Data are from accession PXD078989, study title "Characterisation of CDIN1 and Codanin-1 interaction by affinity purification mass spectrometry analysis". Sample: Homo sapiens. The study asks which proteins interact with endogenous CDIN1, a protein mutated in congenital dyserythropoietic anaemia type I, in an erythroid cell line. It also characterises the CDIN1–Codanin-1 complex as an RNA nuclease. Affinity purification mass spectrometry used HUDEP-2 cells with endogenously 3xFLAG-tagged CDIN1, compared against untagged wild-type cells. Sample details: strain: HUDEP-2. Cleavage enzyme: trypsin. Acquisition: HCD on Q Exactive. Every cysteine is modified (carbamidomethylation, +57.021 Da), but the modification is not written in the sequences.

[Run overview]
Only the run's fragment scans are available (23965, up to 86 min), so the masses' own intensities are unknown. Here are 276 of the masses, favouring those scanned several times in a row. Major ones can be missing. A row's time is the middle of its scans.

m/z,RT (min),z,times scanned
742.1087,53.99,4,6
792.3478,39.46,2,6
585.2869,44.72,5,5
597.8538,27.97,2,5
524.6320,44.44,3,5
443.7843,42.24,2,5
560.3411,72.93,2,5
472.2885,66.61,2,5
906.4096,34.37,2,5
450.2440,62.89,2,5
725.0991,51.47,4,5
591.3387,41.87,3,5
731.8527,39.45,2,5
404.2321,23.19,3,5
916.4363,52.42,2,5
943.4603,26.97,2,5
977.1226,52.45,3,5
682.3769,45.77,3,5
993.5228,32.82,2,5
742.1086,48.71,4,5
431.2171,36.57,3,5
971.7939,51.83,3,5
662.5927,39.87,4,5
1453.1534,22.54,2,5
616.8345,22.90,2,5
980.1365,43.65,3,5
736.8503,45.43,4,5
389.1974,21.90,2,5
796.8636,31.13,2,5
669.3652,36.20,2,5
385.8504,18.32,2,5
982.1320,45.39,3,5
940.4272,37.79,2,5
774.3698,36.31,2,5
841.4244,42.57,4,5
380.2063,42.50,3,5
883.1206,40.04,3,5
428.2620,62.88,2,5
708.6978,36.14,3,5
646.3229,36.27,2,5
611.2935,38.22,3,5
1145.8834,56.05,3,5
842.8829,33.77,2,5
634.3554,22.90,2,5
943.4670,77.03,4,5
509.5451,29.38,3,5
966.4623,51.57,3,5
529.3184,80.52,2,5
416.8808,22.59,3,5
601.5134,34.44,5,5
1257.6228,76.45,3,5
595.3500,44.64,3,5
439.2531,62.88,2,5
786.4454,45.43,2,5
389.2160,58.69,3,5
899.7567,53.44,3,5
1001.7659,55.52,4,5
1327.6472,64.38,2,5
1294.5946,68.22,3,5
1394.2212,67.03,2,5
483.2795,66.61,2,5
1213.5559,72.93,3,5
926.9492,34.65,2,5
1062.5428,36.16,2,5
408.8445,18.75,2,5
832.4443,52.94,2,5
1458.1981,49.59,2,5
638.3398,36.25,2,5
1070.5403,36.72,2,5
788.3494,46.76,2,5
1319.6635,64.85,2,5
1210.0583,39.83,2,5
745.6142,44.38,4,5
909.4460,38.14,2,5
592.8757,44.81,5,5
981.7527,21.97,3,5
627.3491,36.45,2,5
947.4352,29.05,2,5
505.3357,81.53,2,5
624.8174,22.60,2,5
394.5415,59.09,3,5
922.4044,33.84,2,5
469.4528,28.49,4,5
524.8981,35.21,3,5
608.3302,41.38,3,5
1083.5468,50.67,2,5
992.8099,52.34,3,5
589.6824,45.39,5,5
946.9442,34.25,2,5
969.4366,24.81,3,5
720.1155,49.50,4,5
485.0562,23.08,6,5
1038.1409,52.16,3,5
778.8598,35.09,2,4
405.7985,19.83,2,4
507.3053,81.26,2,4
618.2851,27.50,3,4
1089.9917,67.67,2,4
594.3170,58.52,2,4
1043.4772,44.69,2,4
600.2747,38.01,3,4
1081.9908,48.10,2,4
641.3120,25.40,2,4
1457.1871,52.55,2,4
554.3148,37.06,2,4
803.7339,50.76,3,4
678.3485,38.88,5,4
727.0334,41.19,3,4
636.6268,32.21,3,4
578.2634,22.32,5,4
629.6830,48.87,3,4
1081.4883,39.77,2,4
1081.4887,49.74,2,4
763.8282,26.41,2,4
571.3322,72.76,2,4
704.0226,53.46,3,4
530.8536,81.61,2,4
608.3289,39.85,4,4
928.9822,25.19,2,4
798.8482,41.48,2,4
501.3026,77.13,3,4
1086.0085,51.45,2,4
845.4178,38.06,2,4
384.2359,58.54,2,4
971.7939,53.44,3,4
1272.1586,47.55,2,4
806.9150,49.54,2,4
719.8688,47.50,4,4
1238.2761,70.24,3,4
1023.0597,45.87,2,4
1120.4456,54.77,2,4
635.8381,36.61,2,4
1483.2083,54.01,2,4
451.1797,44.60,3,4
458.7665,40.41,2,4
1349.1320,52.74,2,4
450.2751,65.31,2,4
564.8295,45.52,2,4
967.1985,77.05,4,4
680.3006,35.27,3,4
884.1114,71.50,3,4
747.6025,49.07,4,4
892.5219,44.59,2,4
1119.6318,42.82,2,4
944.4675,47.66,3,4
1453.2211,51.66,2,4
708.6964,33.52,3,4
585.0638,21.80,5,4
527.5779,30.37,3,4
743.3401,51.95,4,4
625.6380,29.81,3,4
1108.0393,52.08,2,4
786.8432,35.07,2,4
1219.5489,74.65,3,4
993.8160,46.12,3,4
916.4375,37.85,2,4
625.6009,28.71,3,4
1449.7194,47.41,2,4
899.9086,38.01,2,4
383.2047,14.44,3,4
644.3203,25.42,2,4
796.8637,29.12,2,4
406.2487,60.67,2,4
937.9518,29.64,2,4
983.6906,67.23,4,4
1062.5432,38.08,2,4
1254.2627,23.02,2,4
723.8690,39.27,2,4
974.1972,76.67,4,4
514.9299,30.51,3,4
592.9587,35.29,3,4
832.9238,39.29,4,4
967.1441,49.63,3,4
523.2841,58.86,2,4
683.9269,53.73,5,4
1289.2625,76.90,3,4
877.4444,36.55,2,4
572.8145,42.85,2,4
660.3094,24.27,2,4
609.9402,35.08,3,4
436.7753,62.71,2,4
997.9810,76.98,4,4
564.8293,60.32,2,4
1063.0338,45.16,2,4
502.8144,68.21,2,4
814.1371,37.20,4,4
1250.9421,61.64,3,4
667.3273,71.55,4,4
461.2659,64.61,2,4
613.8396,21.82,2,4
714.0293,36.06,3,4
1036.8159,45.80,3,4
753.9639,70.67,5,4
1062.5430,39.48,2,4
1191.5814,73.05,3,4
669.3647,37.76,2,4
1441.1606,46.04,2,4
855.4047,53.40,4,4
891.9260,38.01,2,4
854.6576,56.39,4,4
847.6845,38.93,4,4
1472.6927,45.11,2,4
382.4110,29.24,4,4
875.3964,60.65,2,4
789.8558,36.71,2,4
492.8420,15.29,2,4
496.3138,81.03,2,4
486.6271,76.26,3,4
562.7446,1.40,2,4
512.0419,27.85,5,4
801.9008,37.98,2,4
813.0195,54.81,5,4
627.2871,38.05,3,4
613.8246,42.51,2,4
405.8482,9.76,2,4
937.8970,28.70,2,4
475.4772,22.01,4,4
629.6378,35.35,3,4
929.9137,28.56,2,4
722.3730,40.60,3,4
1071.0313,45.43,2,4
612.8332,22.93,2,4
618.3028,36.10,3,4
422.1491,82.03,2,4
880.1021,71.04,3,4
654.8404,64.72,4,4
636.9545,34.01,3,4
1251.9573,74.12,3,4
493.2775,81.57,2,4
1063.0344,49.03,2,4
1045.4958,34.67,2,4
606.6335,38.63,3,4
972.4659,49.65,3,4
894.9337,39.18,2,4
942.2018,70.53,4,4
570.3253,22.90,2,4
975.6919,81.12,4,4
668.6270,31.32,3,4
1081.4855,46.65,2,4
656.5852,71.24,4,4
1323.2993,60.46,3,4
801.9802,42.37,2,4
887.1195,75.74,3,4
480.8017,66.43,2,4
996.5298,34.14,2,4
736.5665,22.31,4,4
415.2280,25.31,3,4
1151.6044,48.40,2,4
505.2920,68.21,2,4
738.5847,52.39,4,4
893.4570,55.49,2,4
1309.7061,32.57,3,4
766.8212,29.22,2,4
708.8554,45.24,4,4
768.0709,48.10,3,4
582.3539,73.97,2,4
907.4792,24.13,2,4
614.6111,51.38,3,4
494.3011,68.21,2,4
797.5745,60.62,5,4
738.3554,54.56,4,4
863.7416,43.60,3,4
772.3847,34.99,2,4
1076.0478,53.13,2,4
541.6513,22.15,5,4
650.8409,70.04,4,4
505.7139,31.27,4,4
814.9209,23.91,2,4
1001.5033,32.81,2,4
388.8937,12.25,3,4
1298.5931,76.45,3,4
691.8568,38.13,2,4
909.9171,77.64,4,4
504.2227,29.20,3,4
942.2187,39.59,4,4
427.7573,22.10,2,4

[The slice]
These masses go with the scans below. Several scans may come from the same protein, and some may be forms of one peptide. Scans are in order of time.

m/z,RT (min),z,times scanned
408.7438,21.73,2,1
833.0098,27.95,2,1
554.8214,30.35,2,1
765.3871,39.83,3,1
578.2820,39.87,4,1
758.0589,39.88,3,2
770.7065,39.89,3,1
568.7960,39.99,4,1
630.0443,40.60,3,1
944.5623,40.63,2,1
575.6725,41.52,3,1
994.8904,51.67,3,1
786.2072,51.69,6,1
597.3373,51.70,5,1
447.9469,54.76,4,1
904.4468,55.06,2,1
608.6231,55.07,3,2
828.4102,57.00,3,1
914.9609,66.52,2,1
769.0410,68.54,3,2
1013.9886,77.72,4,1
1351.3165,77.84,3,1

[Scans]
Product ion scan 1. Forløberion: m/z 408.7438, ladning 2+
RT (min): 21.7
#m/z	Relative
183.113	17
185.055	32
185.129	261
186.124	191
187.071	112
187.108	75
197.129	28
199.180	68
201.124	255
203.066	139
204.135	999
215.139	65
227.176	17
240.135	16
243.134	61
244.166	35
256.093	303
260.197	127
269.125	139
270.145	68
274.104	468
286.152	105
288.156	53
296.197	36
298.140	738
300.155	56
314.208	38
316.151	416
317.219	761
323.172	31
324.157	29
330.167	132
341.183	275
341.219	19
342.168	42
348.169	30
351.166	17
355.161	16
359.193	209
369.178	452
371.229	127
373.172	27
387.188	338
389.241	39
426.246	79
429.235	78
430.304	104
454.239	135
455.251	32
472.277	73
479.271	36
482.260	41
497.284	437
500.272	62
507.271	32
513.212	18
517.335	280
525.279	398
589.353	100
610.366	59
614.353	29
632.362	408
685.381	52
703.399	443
Fragment annotation: 204.135: y2 +GK | 317.219: y3 +I | 430.304: y4 +L | 517.335: y5 +S | 632.362: y6 +D | 703.399: y7 +A | 185.129: b2 +LA | 300.155: b3 +D | 387.188: b4 +S | 500.272: b5 +L | 186.124: y2-H2O | 187.108: y2-NH3 | 614.353: y6-H2O | 369.178: b4-H2O | 482.260: b5-H2O | 359.193: a4 | 472.277: a5 | 183.113: SL-H2O internal | 185.055: DS-H2O internal | 187.071: AD internal | 199.180: LI-CO internal | 201.124: SL internal | 203.066: DS internal | 227.176: LI internal | 256.093: ADS-H2O internal | 274.104: ADS internal | 296.197: SLI-H2O internal | 298.140: DSL-H2O internal | 314.208: SLI internal | 316.151: DSL internal | 371.229: SLIG internal | 429.235: DSLI internal
Putative peptide: LADSLIGK
Conf.: very high
Likely co-fragmented peptide: ERPAAISIEIK, 3+, precursor 409.57. Ions: 260.197: y2 | 286.152: b2 | 389.241: y3 | 454.239: b4 | 525.279: b5 | 589.353: y5

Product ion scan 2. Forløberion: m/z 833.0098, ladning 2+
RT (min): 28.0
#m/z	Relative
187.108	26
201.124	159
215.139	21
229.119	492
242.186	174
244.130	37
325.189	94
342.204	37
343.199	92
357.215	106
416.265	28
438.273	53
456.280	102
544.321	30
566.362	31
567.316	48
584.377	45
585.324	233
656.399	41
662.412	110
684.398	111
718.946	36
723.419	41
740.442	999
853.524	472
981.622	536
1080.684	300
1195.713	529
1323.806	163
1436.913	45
Fragment annotation: 416.265: y3 +LQR | 544.321: y4 +Q | 740.442: y6 +PV | 853.524: y7 +L | 981.622: y8 +K | 1080.684: y9 +V | 1195.713: y10 +D | 1323.806: y11 +K | 662.412: y11 2+ | 1436.913: y12 +I | 718.946: y12 2+ | 229.119: b2 +VE | 342.204: b3 +I | 585.324: b5 +KD | 684.398: b6 +V | 723.419: y6-NH3 | 567.316: b5-H2O | 201.124: a2 | 656.399: a6 | 242.186: IK internal | 244.130: KD internal | 325.189: PVQ internal | 343.199: KDV internal | 357.215: IKD internal | 438.273: LPVQ internal | 456.280: IKDV internal
Putative peptide: VEIKDVKLPVQLQR
Conf.: very high

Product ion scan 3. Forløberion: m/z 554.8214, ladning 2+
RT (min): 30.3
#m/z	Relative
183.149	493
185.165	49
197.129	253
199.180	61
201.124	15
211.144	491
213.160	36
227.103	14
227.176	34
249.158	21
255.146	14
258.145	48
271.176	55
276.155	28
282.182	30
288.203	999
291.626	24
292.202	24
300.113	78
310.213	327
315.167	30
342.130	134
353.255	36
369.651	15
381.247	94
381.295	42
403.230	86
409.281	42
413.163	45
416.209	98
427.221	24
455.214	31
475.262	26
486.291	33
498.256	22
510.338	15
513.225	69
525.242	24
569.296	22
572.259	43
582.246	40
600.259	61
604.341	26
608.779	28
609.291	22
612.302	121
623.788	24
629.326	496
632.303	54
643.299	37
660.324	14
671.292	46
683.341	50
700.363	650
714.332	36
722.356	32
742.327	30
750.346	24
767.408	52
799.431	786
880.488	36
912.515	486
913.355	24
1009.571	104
Fragment annotation: 288.203: y2 +LR | 403.230: y3 +D | 629.326: y5 +PE | 315.167: y5 2+ | 700.363: y6 +A | 799.431: y7 +V | 912.515: y8 +L | 1009.571: y9 +P | 197.129: b2 +VP | 310.213: b3 +L | 409.281: b4 +V | 271.176: y2-NH3 | 612.302: y5-NH3 | 683.341: y6-NH3 | 292.202: b3-H2O | 183.149: PL-CO internal | 185.165: LV-CO internal | 211.144: PL internal | 213.160: LV internal | 227.103: PE internal | 342.130: PED internal | 381.247: PLVA internal | 455.214: PEDL internal
Putative peptide: VPLVAPEDLR
Conf.: very high

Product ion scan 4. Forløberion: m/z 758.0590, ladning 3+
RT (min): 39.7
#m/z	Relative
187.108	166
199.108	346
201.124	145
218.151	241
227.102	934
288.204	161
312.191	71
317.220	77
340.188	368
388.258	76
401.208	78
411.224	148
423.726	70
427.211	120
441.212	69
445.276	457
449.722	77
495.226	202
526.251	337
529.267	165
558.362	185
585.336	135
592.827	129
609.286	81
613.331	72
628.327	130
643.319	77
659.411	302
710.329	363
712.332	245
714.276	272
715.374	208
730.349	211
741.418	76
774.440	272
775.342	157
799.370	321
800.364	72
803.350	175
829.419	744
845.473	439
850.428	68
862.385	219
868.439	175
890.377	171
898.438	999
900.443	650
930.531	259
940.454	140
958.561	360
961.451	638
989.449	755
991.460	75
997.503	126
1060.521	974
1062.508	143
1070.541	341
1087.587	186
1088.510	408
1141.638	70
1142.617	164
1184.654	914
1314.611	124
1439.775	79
Fragment annotation: 218.151: y2 +AK | 317.220: y3 +V | 388.258: y4 +A | 445.276: y5 +G | 558.362: y6 +L | 659.411: y7 +T | 774.440: y8 +D | 845.473: y9 +A | 958.561: y10 +I | 1087.587: y11 +E | 1184.654: y12 +P | 592.827: y12 2+ | 187.108: b2 +VS | 715.374: b7 | 829.419: b8 +N | 989.449: b9 +C | 495.226: b9 2+ | 1088.510: b10 +V | 1314.611: b12 +PE | 201.124: y2-NH3 | 961.451: a9 | 1060.521: a10 | 340.188: PEI internal | 411.224: PEIA internal | 526.251: PEIAD internal
Putative peptide: VSSGRDLNCVPEIADTLGAVAK
Conf.: very high

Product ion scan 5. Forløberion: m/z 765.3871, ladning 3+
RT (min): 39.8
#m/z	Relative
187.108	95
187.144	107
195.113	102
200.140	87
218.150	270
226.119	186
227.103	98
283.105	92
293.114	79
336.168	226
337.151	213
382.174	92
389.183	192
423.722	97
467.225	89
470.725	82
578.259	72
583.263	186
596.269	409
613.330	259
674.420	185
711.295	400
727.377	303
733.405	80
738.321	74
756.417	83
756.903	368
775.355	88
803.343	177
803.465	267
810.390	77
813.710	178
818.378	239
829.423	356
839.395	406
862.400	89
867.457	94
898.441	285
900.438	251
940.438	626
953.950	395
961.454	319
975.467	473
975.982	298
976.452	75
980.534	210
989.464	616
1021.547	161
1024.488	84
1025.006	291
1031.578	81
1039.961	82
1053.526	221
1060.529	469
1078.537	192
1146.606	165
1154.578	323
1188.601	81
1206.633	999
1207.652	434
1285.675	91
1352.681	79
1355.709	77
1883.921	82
Fragment annotation: 218.150: y2 +AK | 867.457: y9 | 980.534: y10 +I | 1206.633: y12 +PE | 187.108: b2 +VS | 829.423: b8 | 818.378: b15 2+ | 953.950: b18 2+ +TLG | 200.140: y2-H2O
Putative peptide: VSSGRDLNCVPEIADTLGAVAK with a sodium ion in place of a proton (+21.982 Da) (unlocalised)
Conf.: low

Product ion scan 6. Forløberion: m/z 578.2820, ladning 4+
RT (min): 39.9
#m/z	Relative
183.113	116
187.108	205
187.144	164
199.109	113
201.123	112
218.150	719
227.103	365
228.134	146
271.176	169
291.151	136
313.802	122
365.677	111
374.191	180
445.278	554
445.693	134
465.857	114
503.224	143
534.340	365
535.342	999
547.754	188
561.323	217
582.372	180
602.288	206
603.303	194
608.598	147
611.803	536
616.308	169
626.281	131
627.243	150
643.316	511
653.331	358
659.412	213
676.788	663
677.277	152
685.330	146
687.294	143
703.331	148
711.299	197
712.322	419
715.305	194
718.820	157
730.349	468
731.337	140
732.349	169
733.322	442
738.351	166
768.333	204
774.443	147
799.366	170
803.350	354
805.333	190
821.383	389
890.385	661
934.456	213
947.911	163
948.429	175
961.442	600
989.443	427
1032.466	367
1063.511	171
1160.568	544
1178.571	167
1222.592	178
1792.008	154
Fragment annotation: 218.150: y2 +AK | 445.278: y5 +GAV | 659.412: y7 +TL | 774.443: y8 +D | 1222.592: y12 | 611.803: y12 2+ | 187.108: b2 +VS | 602.288: b6 | 989.443: b9 +LNC | 676.788: b12 2+ +VPE(+37.95) | 733.322: b13 2+ +I | 201.123: y2-NH3 | 271.176: y6-NH3 2+ | 732.349: y14-H2O 2+ | 228.134: GAV internal
Putative peptide: VSSGRDLNCVPEIADTLGAVAK, carrying a calcium ion in place of two protons (+37.947 Da) at an undetermined site
Conf.: low

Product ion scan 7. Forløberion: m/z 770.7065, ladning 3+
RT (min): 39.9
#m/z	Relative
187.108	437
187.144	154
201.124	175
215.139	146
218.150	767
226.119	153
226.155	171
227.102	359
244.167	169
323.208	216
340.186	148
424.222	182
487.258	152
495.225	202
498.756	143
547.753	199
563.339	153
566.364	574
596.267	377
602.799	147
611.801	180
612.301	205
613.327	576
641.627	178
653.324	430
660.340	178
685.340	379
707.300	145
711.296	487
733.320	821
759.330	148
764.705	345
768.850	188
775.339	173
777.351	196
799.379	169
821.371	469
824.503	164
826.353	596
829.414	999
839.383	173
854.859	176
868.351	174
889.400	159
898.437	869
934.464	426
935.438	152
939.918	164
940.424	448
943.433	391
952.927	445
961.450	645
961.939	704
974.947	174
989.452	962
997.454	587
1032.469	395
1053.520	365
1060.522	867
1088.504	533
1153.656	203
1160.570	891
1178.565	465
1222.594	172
Against scan 4, this peptide measures about 37.94 Da heavier. Shared peaks include that scan's b2, b8, b9, b9 2+, b10 and y2. Shifted by that mass, divided by the ion's charge: scan 4's y12 to 1222.594, y12 2+ to 611.801.
Fragment annotation: 218.150: y2 +AK | 1222.594: y12 | 611.801: y12 2+ | 187.108: b2 +VS | 487.258: b5 +SGR | 829.414: b8 +DLN | 989.452: b9 +C | 495.225: b9 2+ | 1088.504: b10 +V | 733.320: b13 2+ +PE(+37.95)I | 768.850: b14 2+ +A | 826.353: b15 2+ +D | 961.939: b18 2+ +TLG | 997.454: b19 2+ +A | 201.124: y2-NH3 | 602.799: y12-H2O 2+ | 1053.520: y20-H2O 2+ | 868.351: b16-NH3 2+ | 952.927: b18-H2O 2+ | 961.450: a9 | 1060.522: a10 | 764.705: p-H2O 3+ | 612.301: y12 2+ 13C
Putative peptide: VSSGRDLNCVPEIADTLGAVAK + a calcium ion in place of two protons (+37.947 Da) (site open)
Conf.: high

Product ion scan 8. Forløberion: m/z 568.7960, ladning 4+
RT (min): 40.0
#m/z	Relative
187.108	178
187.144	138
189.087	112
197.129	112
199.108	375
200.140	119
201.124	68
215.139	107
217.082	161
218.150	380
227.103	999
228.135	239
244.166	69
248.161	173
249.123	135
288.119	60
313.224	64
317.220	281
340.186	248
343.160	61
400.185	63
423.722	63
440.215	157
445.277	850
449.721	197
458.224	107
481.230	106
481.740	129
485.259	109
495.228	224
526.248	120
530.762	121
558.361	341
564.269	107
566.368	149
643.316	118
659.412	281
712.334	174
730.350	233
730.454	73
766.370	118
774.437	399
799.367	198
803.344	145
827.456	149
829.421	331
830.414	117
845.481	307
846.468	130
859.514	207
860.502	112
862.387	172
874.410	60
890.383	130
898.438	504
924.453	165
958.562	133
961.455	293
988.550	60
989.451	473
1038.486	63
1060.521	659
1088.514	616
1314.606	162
Same neutral mass as scan 4, in a different charge state and at about the same time. Recurring here: scan 4's y2, y3, y5, y6, y7, y8, y9 and y10.
Fragment annotation: 218.150: y2 +AK | 317.220: y3 +V | 445.277: y5 +GA | 558.361: y6 +L | 659.412: y7 +T | 774.437: y8 +D | 845.481: y9 +A | 958.562: y10 +I | 187.108: b2 +VS | 829.421: b8 | 989.451: b9 +C | 495.228: b9 2+ | 1088.514: b10 +V | 1314.606: b12 +PE | 200.140: y2-H2O | 201.124: y2-NH3 | 827.456: y9-H2O | 961.455: a9 | 1060.521: a10 | 228.135: GAV internal | 288.119: ADT internal | 340.186: PEI internal | 343.160: DLN internal | 526.248: PEIAD internal
Putative peptide: VSSGRDLNCVPEIADTLGAVAK
Conf.: very high

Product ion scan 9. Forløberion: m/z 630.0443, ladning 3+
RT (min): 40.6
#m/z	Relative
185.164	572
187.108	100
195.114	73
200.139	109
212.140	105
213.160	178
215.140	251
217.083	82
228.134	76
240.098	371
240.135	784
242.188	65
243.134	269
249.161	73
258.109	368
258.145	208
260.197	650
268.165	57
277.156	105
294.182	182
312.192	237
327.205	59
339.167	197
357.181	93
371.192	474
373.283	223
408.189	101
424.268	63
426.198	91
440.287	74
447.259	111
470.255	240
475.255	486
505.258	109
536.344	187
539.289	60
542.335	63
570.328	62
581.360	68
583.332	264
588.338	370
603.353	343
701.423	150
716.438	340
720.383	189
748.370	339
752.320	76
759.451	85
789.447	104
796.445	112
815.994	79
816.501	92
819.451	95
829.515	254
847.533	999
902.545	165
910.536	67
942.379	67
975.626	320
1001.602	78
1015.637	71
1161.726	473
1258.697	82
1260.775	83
Fragment annotation: 260.197: y2 +IK | 373.283: y3 +I | 536.344: y4 +Y | 847.533: y7 +PTL | 424.268: y7 2+ | 975.626: y8 +K | 1161.726: y10 +SV | 581.360: y10 2+ | 759.451: y13 2+ +EQV | 815.994: y14 2+ +L | 258.145: b3 +GTV | 242.188: y2-H2O | 829.515: y7-H2O | 240.135: b3-H2O | 294.182: PTL-H2O internal | 312.192: PTL internal | 327.205: KPT internal | 371.192: LEQ internal | 440.287: KPTL internal | 475.255: PTLY internal | 588.338: PTLYI internal | 701.423: PTLYII internal | 816.501: y14 2+ 13C
Putative peptide: GTVLEQVSVKPTLYIIK
Conf.: very high

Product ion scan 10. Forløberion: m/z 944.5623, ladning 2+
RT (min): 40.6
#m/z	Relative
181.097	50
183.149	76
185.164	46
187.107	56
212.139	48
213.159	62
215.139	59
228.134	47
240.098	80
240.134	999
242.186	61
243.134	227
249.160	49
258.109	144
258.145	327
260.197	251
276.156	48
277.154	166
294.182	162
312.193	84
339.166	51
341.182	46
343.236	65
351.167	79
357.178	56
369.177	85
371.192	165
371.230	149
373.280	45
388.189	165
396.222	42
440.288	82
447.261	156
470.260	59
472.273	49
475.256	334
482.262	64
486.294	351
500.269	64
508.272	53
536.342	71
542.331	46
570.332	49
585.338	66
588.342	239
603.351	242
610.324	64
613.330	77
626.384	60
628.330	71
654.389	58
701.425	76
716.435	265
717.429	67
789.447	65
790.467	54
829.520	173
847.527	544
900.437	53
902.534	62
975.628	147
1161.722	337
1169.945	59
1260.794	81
Same neutral mass as scan 9, in a different charge state and at about the same time. Recurring here: scan 9's b3, y2, y3, y4, y7, y8 and y10.
Fragment annotation: 260.197: y2 +IK | 373.280: y3 +I | 536.342: y4 +Y | 847.527: y7 +PTL | 975.628: y8 +K | 1161.722: y10 +SV | 1260.794: y11 +V | 258.145: b3 +GTV | 371.230: b4 +L | 500.269: b5 +E | 628.330: b6 +Q | 242.186: y2-H2O | 829.520: y7-H2O | 240.134: b3-H2O | 482.262: b5-H2O | 610.324: b6-H2O | 343.236: a4 | 185.164: VL-CO internal | 187.107: VS internal | 213.159: VL internal | 215.139: TL internal | 228.134: QV internal | 240.098: EQ-H2O internal | 243.134: LE internal | 249.160: LY-CO internal | 258.109: EQ internal | 277.154: LY internal | 294.182: PTL-H2O internal | 312.193: PTL internal | 339.166: EQV-H2O internal | 357.178: EQV internal | 371.192: LEQ internal | 440.288: KPTL internal | 470.260: VLEQ internal | 475.256: PTLY internal | 588.342: PTLYI internal | 701.425: PTLYII internal
Putative peptide: GTVLEQVSVKPTLYIIK
Conf.: very high

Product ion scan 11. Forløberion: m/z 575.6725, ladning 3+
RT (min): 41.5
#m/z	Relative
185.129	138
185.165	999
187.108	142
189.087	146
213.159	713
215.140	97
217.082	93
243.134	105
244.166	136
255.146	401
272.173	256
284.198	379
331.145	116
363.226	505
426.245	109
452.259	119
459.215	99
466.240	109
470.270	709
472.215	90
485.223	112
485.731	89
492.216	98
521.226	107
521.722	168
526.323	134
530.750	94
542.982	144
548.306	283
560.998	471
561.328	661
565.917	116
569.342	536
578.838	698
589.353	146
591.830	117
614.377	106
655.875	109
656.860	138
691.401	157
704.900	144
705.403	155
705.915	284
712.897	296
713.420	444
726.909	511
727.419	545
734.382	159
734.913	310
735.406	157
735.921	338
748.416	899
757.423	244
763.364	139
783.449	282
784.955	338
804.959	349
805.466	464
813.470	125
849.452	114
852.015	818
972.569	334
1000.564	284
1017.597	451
Fragment annotation: 272.173: y2 +PR | 470.270: y4 +PT | 569.342: y5 +V | 363.226: y6 2+ +R | 589.353: y10 2+ | 813.470: y14 2+ | 213.159: b2 +VL | 284.198: b3 +A | 548.306: b5 +LE(+21.98) | 1000.564: b9 | 578.838: b10 2+ +R | 727.419: b13 2+ +VPT | 255.146: y2-NH3 | 452.259: y4-H2O | 655.875: y11-H2O 2+ | 712.897: y12-NH3 2+ | 748.416: y13-NH3 2+ | 804.959: y14-NH3 2+ | 185.165: a2 | 972.569: a9 | 185.129: LA internal | 805.466: y14-NH3 2+ 13C
Putative peptide: VLALEILPERVPTPR with a sodium ion in place of a proton (+21.982 Da) (unlocalised)
Conf.: high

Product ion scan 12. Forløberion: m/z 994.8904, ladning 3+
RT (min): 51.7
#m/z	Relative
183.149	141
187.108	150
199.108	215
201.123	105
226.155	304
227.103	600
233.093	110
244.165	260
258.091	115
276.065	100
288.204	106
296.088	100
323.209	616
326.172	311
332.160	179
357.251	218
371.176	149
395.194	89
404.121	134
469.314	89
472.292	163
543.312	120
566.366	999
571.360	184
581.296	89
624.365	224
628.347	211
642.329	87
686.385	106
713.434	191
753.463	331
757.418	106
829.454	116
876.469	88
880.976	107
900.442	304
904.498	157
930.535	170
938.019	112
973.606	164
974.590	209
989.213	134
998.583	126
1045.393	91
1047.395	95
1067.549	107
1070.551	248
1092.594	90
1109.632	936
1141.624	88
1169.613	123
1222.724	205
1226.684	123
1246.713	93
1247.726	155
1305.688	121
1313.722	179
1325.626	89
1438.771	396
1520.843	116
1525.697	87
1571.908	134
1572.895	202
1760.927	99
Fragment annotation: 357.251: y3 +PIK | 543.312: y5 +GE | 998.583: y8 +RWL | 1226.684: y10 +ID | 1760.927: y15 | 880.976: y15 2+ | 753.463: b7 | 1109.632: b11 | 1222.724: b12 +L | 1520.843: b15 +PSN | 829.454: b16 2+ +H | 1313.722: b24 2+ | 1092.594: b11-NH3 | 989.213: p-NH3 3+ | 326.172: DLP internal
Putative peptide: RIAVALEIGADLPSNHVIDRWLGEPIK
Conf.: high

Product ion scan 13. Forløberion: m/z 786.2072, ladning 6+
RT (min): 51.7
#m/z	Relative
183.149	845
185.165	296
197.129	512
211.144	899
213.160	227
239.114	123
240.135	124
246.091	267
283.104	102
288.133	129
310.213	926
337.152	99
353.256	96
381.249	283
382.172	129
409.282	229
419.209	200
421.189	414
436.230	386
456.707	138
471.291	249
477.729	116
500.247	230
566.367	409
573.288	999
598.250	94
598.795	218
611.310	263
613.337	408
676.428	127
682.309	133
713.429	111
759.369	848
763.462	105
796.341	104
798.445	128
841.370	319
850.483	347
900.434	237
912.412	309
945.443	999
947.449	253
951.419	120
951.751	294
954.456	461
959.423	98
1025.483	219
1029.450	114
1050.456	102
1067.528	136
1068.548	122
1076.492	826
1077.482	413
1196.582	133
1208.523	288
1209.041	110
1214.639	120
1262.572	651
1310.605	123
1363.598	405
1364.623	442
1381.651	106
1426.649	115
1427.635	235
Against scan 3, this peptide measures about 3603.57 Da heavier. Shared peaks include scan 3's b2, b3 and b4.
Fragment annotation: 436.230: y3 +NFR | 573.288: y4 +H | 759.369: y5 +W | 945.443: y6 +W | 1076.492: y7 +M | 1262.572: y8 +W | 1363.598: y9 +T | 682.309: y9 2+ | 1208.523: y18 2+ | 1426.649: y22 2+ | 951.419: y22 3+ | 197.129: b2 +VP | 310.213: b3 +L | 409.282: b4 +V | 419.209: y3-NH3 | 183.149: PL-CO internal | 185.165: LV-CO internal | 211.144: PL internal | 213.160: LV internal | 239.114: TH internal | 288.133: TW internal | 381.249: PLVA internal | 500.247: DLRD internal | 611.310: PEDLR internal | 951.751: y22 3+ 13C
Putative peptide: VPLVAPEDLRDDIIENAPTTHTEEYSGEEKTWMWWHNFR
Conf.: high

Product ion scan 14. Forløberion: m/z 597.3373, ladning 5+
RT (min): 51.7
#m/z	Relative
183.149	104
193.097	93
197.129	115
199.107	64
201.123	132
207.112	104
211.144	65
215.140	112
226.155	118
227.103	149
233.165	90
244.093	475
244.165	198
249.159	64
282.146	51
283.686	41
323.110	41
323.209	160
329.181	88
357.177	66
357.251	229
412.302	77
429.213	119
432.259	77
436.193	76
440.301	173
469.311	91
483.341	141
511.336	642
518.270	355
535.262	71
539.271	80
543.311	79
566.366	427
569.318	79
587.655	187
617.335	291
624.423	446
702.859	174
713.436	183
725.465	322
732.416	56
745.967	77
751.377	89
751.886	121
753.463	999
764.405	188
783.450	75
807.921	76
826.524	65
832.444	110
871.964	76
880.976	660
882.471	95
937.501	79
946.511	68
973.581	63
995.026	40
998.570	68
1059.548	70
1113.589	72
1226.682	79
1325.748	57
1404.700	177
Same neutral mass as scan 12, at another charge and at about the same time. Shared peaks include that scan's b7, y3, y5, y8, y10 and y15 2+.
Fragment annotation: 357.251: y3 +PIK | 543.311: y5 +GE | 998.570: y8 +RWL | 1113.589: y9 +D | 1226.682: y10 +I | 1325.748: y11 +V | 832.444: y14 2+ +SNH | 880.976: y15 2+ +P | 587.655: y15 3+ | 937.501: y16 2+ +L | 995.026: y17 2+ +D | 440.301: b4 | 511.336: b5 +A | 624.423: b6 +L | 753.463: b7 +E | 871.964: y15-H2O 2+ | 412.302: a4 | 483.341: a5 | 725.465: a7 | 244.093: GAD internal | 357.177: IGAD internal | 436.193: PSNH internal | 535.262: PSNHV internal
Putative peptide: RIAVALEIGADLPSNHVIDRWLGEPIK
Conf.: very high

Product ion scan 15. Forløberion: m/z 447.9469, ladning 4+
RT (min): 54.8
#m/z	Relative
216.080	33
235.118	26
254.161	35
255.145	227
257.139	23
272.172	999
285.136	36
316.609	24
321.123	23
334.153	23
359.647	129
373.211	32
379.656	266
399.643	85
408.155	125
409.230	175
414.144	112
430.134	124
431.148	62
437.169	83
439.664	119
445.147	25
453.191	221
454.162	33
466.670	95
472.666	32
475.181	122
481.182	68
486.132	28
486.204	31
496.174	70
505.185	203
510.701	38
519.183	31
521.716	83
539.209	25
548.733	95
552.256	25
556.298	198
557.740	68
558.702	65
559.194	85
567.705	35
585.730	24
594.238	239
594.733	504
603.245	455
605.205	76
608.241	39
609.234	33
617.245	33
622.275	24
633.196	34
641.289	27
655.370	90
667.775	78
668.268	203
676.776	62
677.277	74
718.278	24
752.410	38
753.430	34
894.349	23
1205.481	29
Fragment annotation: 272.172: y2 +PR | 409.230: y3 +H | 556.298: y4 +F | 655.370: y5 +V | 752.410: y6 +P | 486.204: y11 3+ | 486.132: b4 | 633.196: b5 +F | 254.161: y2-H2O | 255.145: y2-NH3 | 605.205: a5
Putative peptide: QGFDFLCMPVFHPR with a calcium ion in place of two protons (+37.947 Da) (unlocalised)
Conf.: high

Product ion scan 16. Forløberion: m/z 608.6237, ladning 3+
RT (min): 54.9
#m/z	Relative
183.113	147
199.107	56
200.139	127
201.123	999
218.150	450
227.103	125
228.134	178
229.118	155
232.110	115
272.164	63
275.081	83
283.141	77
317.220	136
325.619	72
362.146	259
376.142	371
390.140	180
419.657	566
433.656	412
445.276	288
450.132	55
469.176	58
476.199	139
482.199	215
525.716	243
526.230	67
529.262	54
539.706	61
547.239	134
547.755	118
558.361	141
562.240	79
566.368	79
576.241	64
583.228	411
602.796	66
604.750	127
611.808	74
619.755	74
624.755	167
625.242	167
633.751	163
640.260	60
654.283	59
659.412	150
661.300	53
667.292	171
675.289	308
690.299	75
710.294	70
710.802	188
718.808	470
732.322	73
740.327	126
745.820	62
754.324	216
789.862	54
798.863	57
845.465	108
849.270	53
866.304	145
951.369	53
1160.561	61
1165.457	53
Against scan 8, this peptide measures about 448.31 Da lighter. The peaks in common include scan 8's y2, y3, y5, y6, y7 and y9. Moved by the same mass: scan 8's b12 to 866.304 (b7 here).
Fragment annotation: 218.150: y2 +AK | 317.220: y3 +V | 445.276: y5 +GA | 558.361: y6 +L | 659.412: y7 +T | 845.465: y9 +AD | 611.808: y12 2+ +PE(+37.95)I | 229.118: b2 +DL | 866.304: b7 | 1165.457: b10 +IAD | 200.139: y2-H2O | 602.796: y12-H2O 2+ | 789.862: y15-NH3 2+ | 849.270: b7-NH3 | 201.123: a2 | 228.134: GAV internal
Putative peptide: DLNCVPEIADTLGAVAK + a calcium ion in place of two protons (+37.947 Da) (site open)
Conf.: high

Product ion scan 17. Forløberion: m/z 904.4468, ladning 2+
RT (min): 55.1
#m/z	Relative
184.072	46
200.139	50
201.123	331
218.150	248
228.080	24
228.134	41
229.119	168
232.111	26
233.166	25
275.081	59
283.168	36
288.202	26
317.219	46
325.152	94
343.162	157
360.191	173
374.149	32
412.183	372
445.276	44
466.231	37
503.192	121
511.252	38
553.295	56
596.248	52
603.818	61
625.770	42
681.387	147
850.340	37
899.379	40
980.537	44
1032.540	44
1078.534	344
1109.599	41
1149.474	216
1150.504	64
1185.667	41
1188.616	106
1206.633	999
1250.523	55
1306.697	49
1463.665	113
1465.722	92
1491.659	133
Relative to scan 16, the neutral mass is about 15.97 Da lighter. Shared peaks include that scan's b2, y2, y3 and y5. Moved by the same mass, divided by the ion's charge: that scan's b7 to 850.340, b10 to 1149.474, y12 2+ to 603.818.
Fragment annotation: 218.150: y2 +AK | 317.219: y3 +V | 445.276: y5 +GA | 1109.599: y11 | 1206.633: y12 +P | 603.818: y12 2+ | 1465.722: y14 +CV | 229.119: b2 +DL | 343.162: b3 +N | 503.192: b4 +C | 850.340: b7 +VPE(+21.98) | 1149.474: b10 +IAD | 1250.523: b11 +T | 1491.659: b14 +LGA | 200.139: y2-H2O | 1188.616: y12-H2O | 325.152: b3-H2O | 201.123: a2 | 228.134: LN internal | 275.081: NC internal | 374.149: NCV internal
Putative peptide: DLNCVPEIADTLGAVAK and a sodium ion in place of a proton (+21.982 Da), position not fixed by the fragments
Conf.: high

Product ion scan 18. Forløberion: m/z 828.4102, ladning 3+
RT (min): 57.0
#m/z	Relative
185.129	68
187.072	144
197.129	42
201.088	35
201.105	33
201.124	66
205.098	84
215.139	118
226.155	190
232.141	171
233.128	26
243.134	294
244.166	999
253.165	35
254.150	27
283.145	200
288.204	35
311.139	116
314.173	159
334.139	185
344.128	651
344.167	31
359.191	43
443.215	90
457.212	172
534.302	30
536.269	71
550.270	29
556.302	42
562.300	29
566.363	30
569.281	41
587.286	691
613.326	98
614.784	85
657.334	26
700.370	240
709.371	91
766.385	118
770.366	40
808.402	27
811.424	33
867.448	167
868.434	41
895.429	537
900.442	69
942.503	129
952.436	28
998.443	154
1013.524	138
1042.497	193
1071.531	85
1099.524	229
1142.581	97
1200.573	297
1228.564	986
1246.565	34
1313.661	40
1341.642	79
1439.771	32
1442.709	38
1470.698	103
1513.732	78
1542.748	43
Fragment annotation: 244.166: y2 +PK | 359.191: y3 +D | 587.286: y5 +PM | 700.370: y6 +L | 942.503: y8 +IE | 1013.524: y9 +A | 1142.581: y10 +E | 562.300: b4 | 709.371: b5 +F | 766.385: b6 +G | 895.429: b7 +E | 1042.497: b8 +F | 1099.524: b9 +G | 550.270: b9 2+ | 1228.564: b10 +E | 614.784: b10 2+ | 1341.642: b11 +I | 1470.698: b12 +E | 226.155: y2-H2O | 569.281: y5-H2O | 253.165: b2-NH3 | 534.302: a4 | 1071.531: a9 | 1200.573: a10 | 1313.661: a11 | 185.129: AI internal | 187.072: GE internal | 201.088: EA internal | 205.098: FG internal | 215.139: EI-CO internal | 243.134: EI internal | 283.145: YF-CO internal | 311.139: YF internal | 314.173: IEA internal | 334.139: FGE internal | 344.128: PMD internal | 443.215: EIEA internal | 457.212: LPMD internal
Putative peptide: IREYFGEFGEIEAIELPMDPK
Conf.: very high

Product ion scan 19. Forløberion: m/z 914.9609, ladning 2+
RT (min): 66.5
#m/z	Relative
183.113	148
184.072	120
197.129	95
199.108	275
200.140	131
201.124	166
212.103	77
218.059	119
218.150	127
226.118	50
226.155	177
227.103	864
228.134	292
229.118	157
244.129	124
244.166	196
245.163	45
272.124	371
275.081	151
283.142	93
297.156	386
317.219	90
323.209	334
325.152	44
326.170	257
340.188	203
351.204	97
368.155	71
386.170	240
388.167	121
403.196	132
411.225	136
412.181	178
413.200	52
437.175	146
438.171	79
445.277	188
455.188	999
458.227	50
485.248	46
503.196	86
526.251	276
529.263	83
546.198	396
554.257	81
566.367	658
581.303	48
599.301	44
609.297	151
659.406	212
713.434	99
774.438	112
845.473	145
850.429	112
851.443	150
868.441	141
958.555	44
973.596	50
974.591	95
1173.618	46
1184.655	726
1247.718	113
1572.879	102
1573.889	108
Relative to scan 16, this peptide measures about 5.06 Da heavier. Shared peaks include that scan's y2, y3, y5, y7 and y9.
Fragment annotation: 218.150: y2 +AK | 317.219: y3 +V | 445.277: y5 +GA | 659.406: y7 +TL | 774.438: y8 +D | 845.473: y9 +A | 958.555: y10 +I | 1184.655: y12 +PE | 272.124: b2 +(+43.01)-DL | 386.170: b3 +N | 546.198: b4 +C | 200.140: y2-H2O | 201.124: y2-NH3 | 368.155: b3-H2O | 244.129: a2 | 228.134: GAV internal | 326.170: VPE internal | 340.188: PEI internal | 388.167: LNC internal | 411.225: PEIA internal | 526.251: PEIAD internal
Putative peptide: (+43.01)-DLNCVPEIADTLGAVAK
Conf.: high

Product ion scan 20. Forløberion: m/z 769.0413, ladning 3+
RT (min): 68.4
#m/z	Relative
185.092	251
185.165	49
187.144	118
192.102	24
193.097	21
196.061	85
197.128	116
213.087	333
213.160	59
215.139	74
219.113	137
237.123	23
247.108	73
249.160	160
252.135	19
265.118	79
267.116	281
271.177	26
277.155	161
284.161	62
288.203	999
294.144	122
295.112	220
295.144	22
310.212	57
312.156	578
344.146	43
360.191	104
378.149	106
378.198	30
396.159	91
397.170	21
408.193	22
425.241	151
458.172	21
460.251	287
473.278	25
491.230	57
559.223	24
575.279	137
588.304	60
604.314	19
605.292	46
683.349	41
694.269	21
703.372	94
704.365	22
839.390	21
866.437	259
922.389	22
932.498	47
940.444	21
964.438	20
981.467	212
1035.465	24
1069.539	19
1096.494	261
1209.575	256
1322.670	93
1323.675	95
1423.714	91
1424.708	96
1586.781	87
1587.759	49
Fragment annotation: 288.203: y2 +LR | 460.251: y4 +GD | 575.279: y5 +D | 703.372: y6 +K | 866.437: y7 +Y | 981.467: y8 +D | 1096.494: y9 +D | 1209.575: y10 +L | 605.292: y10 2+ | 1322.670: y11 +L | 1423.714: y12 +T | 1586.781: y13 +Y | 213.087: b2 +DP | 312.156: b3 +V | 425.241: b4 +L | 588.304: b5 +Y | 271.177: y2-NH3 | 964.438: y8-NH3 | 294.144: b3-H2O | 185.092: a2 | 284.161: a3 | 185.165: VL-CO internal | 187.144: TL-CO internal | 197.128: PV internal | 213.160: VL internal | 215.139: TL internal | 237.123: YT-CO internal | 247.108: YT-H2O internal | 249.160: LY-CO internal | 265.118: YT internal | 267.116: YM-CO internal | 277.155: LY internal | 295.112: YM internal | 310.212: PVL internal | 344.146: LDD internal | 378.149: MYT-H2O internal | 396.159: MYT internal | 408.193: LYM internal | 458.172: YMY internal | 473.278: PVLY internal | 559.223: YMYT internal | 604.314: PVLYM internal | 1323.675: y11 13C | 1424.708: y12 13C
Putative peptide: DPVLYMYTLLDDYKDGDLR
Conf.: very high

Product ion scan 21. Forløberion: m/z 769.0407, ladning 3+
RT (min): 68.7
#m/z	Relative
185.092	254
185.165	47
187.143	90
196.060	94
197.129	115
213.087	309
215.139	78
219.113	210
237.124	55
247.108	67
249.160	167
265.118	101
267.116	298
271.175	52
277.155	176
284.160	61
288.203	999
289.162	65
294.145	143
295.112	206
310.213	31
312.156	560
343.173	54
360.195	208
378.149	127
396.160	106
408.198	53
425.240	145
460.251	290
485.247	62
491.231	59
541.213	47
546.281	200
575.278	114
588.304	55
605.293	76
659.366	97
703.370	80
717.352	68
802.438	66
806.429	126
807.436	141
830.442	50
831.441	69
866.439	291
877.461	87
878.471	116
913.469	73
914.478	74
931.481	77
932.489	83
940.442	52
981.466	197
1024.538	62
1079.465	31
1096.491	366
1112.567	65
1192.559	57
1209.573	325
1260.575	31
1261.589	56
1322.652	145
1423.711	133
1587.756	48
The same precursor as scan 20 and at about the same time. The peaks in common include scan 20's y6, y7, y8, y9, y10, y10 2+, y11 and y12.
Fragment annotation: 288.203: y2 +LR | 460.251: y4 +GD | 575.278: y5 +D | 703.370: y6 +K | 866.439: y7 +Y | 981.466: y8 +D | 491.231: y8 2+ | 1096.491: y9 +D | 1209.573: y10 +L | 605.293: y10 2+ | 1322.652: y11 +L | 1423.711: y12 +T | 213.087: b2 +DP | 312.156: b3 +V | 425.240: b4 +L | 588.304: b5 +Y | 271.175: y2-NH3 | 1079.465: y9-NH3 | 1192.559: y10-NH3 | 294.145: b3-H2O | 185.092: a2 | 284.160: a3 | 187.143: TL-CO internal | 197.129: PV internal | 215.139: TL internal | 237.124: YT-CO internal | 247.108: YT-H2O internal | 249.160: LY-CO internal | 265.118: YT internal | 267.116: YM-CO internal | 277.155: LY internal | 295.112: YM internal | 310.213: PVL internal | 378.149: MYT-H2O internal | 396.160: MYT internal | 408.198: LYM internal
Putative peptide: DPVLYMYTLLDDYKDGDLR
Conf.: very high

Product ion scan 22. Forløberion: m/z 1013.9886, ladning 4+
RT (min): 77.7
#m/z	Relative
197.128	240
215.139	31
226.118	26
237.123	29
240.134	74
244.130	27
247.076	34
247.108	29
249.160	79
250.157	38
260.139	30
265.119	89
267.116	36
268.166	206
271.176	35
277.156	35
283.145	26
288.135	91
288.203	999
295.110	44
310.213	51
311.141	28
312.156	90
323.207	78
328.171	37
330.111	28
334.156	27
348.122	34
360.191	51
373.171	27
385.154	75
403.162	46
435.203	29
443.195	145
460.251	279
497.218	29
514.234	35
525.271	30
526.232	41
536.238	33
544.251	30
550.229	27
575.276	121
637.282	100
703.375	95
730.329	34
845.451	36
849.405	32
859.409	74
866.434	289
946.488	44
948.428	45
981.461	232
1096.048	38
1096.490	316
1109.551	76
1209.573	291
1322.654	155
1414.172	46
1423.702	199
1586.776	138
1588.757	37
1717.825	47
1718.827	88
Fragment annotation: 288.203: y2 +LR | 460.251: y4 +GD | 575.276: y5 +D | 703.375: y6 +K | 866.434: y7 +Y | 981.461: y8 +D | 1096.490: y9 +D | 1209.573: y10 +L | 1322.654: y11 +L | 1423.702: y12 +T | 1586.776: y13 +Y | 1717.825: y14 +M | 859.409: y14 2+ | 268.166: b3 +APV | 514.234: b5 +MD | 948.428: b8 +TWF | 271.176: y2-NH3 | 849.405: y7-NH3 | 250.157: b3-H2O | 197.128: PV internal | 215.139: IT internal | 237.123: TY-CO internal | 244.130: KD internal | 247.076: MD internal | 247.108: TY-H2O internal | 249.160: YI-CO internal | 260.139: TW-CO internal | 265.119: TY internal | 267.116: YM-CO internal | 277.156: YI internal | 283.145: FY-CO internal | 288.135: TW internal | 295.110: YM internal | 310.213: PVL internal | 311.141: FY internal | 312.156: DPV internal | 328.171: PVM internal | 330.111: MDT-H2O internal | 334.156: WF internal | 348.122: MDT internal | 373.171: EKD internal | 403.162: DTW internal | 435.203: TWF internal | 443.195: PVMD internal | 497.218: WFY internal | 525.271: FYIT internal | 536.238: YEKD internal | 550.229: DTWF internal | 1718.827: y14 13C
Putative peptide: APVMDTWFYITYEKDPVLYMYTLLDDYKDGDLR as its M+3 isotope
Conf.: high

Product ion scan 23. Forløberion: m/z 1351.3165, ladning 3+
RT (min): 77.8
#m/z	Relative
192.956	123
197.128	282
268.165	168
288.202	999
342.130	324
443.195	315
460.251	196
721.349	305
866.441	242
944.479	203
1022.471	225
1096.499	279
Fragment annotation: 288.202: y2 +LR | 460.251: y4 +GD | 866.441: y7 +YKD | 1096.499: y9 +DD | 268.165: b3 +APV | 197.128: PV internal | 443.195: PVMD internal
Putative peptide: APVMDTWFYITYEKDPVLYMYTLLDDYKDGDLR as its M+2 isotope
Conf.: low

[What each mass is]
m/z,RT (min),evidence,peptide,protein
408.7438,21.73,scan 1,LADSLIGK,SPIN4
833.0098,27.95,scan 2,VEIKDVKLPVQLQR,STOM
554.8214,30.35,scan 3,VPLVAPEDLR,PRMT5
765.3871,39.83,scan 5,VSSGRDLNCVPEIADTLGAVAK with a sodium ion in place of a proton (+21.982 Da); the site is not settled (only a guess),"PRMT5, if the peptide is right"
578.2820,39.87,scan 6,"VSSGRDLNCVPEIADTLGAVAK plus a calcium ion in place of two protons (+37.947 Da), site not determined (only a guess)","PRMT5, if the peptide is right"
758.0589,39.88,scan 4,VSSGRDLNCVPEIADTLGAVAK,PRMT5
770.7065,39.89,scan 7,VSSGRDLNCVPEIADTLGAVAK with a calcium ion in place of two protons (+37.947 Da) (unlocalised),PRMT5
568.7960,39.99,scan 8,VSSGRDLNCVPEIADTLGAVAK,PRMT5
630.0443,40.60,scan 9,GTVLEQVSVKPTLYIIK,SPIN4
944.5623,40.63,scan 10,GTVLEQVSVKPTLYIIK,SPIN4
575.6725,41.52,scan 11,"VLALEILPERVPTPR plus a sodium ion in place of a proton (+21.982 Da), site not determined",SPIN4
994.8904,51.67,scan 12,RIAVALEIGADLPSNHVIDRWLGEPIK,PRMT5
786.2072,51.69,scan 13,VPLVAPEDLRDDIIENAPTTHTEEYSGEEKTWMWWHNFR,PRMT5
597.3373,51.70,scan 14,RIAVALEIGADLPSNHVIDRWLGEPIK,PRMT5
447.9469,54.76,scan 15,QGFDFLCMPVFHPR with a calcium ion in place of two protons (+37.947 Da); the site is not settled,PRMT5
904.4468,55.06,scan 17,"DLNCVPEIADTLGAVAK plus a sodium ion in place of a proton (+21.982 Da), site not determined",PRMT5
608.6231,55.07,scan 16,"DLNCVPEIADTLGAVAK plus a calcium ion in place of two protons (+37.947 Da), site not determined",PRMT5
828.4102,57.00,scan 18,IREYFGEFGEIEAIELPMDPK,HNRNPAB
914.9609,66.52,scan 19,(+43.01)-DLNCVPEIADTLGAVAK,PRMT5
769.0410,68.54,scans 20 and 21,DPVLYMYTLLDDYKDGDLR,SPIN4
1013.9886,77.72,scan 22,APVMDTWFYITYEKDPVLYMYTLLDDYKDGDLR as its M+3 isotope,SPIN4
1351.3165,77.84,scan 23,APVMDTWFYITYEKDPVLYMYTLLDDYKDGDLR as its M+2 isotope (uncertain),"SPIN4, if the peptide is right"

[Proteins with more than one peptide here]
- Scans 1, 9, 10, 11, 20, 21 and 22: 5 peptides of Spindlin-4 (SPIN4, Q56A73). These scans cover residues 61-77, 95-109, 114-121 and 145-177 of its 249 residues. Scan 23 may belong here too.
- Scans 3, 4, 7, 8, 12, 13, 14, 15, 16, 17 and 19: 6 peptides of Protein arginine N-methyltransferase 5 (PRMT5, O14744). These scans cover residues 14-49, 155-193 and 201-227 of its 637 residues. Scans 5 and 6 may belong here too.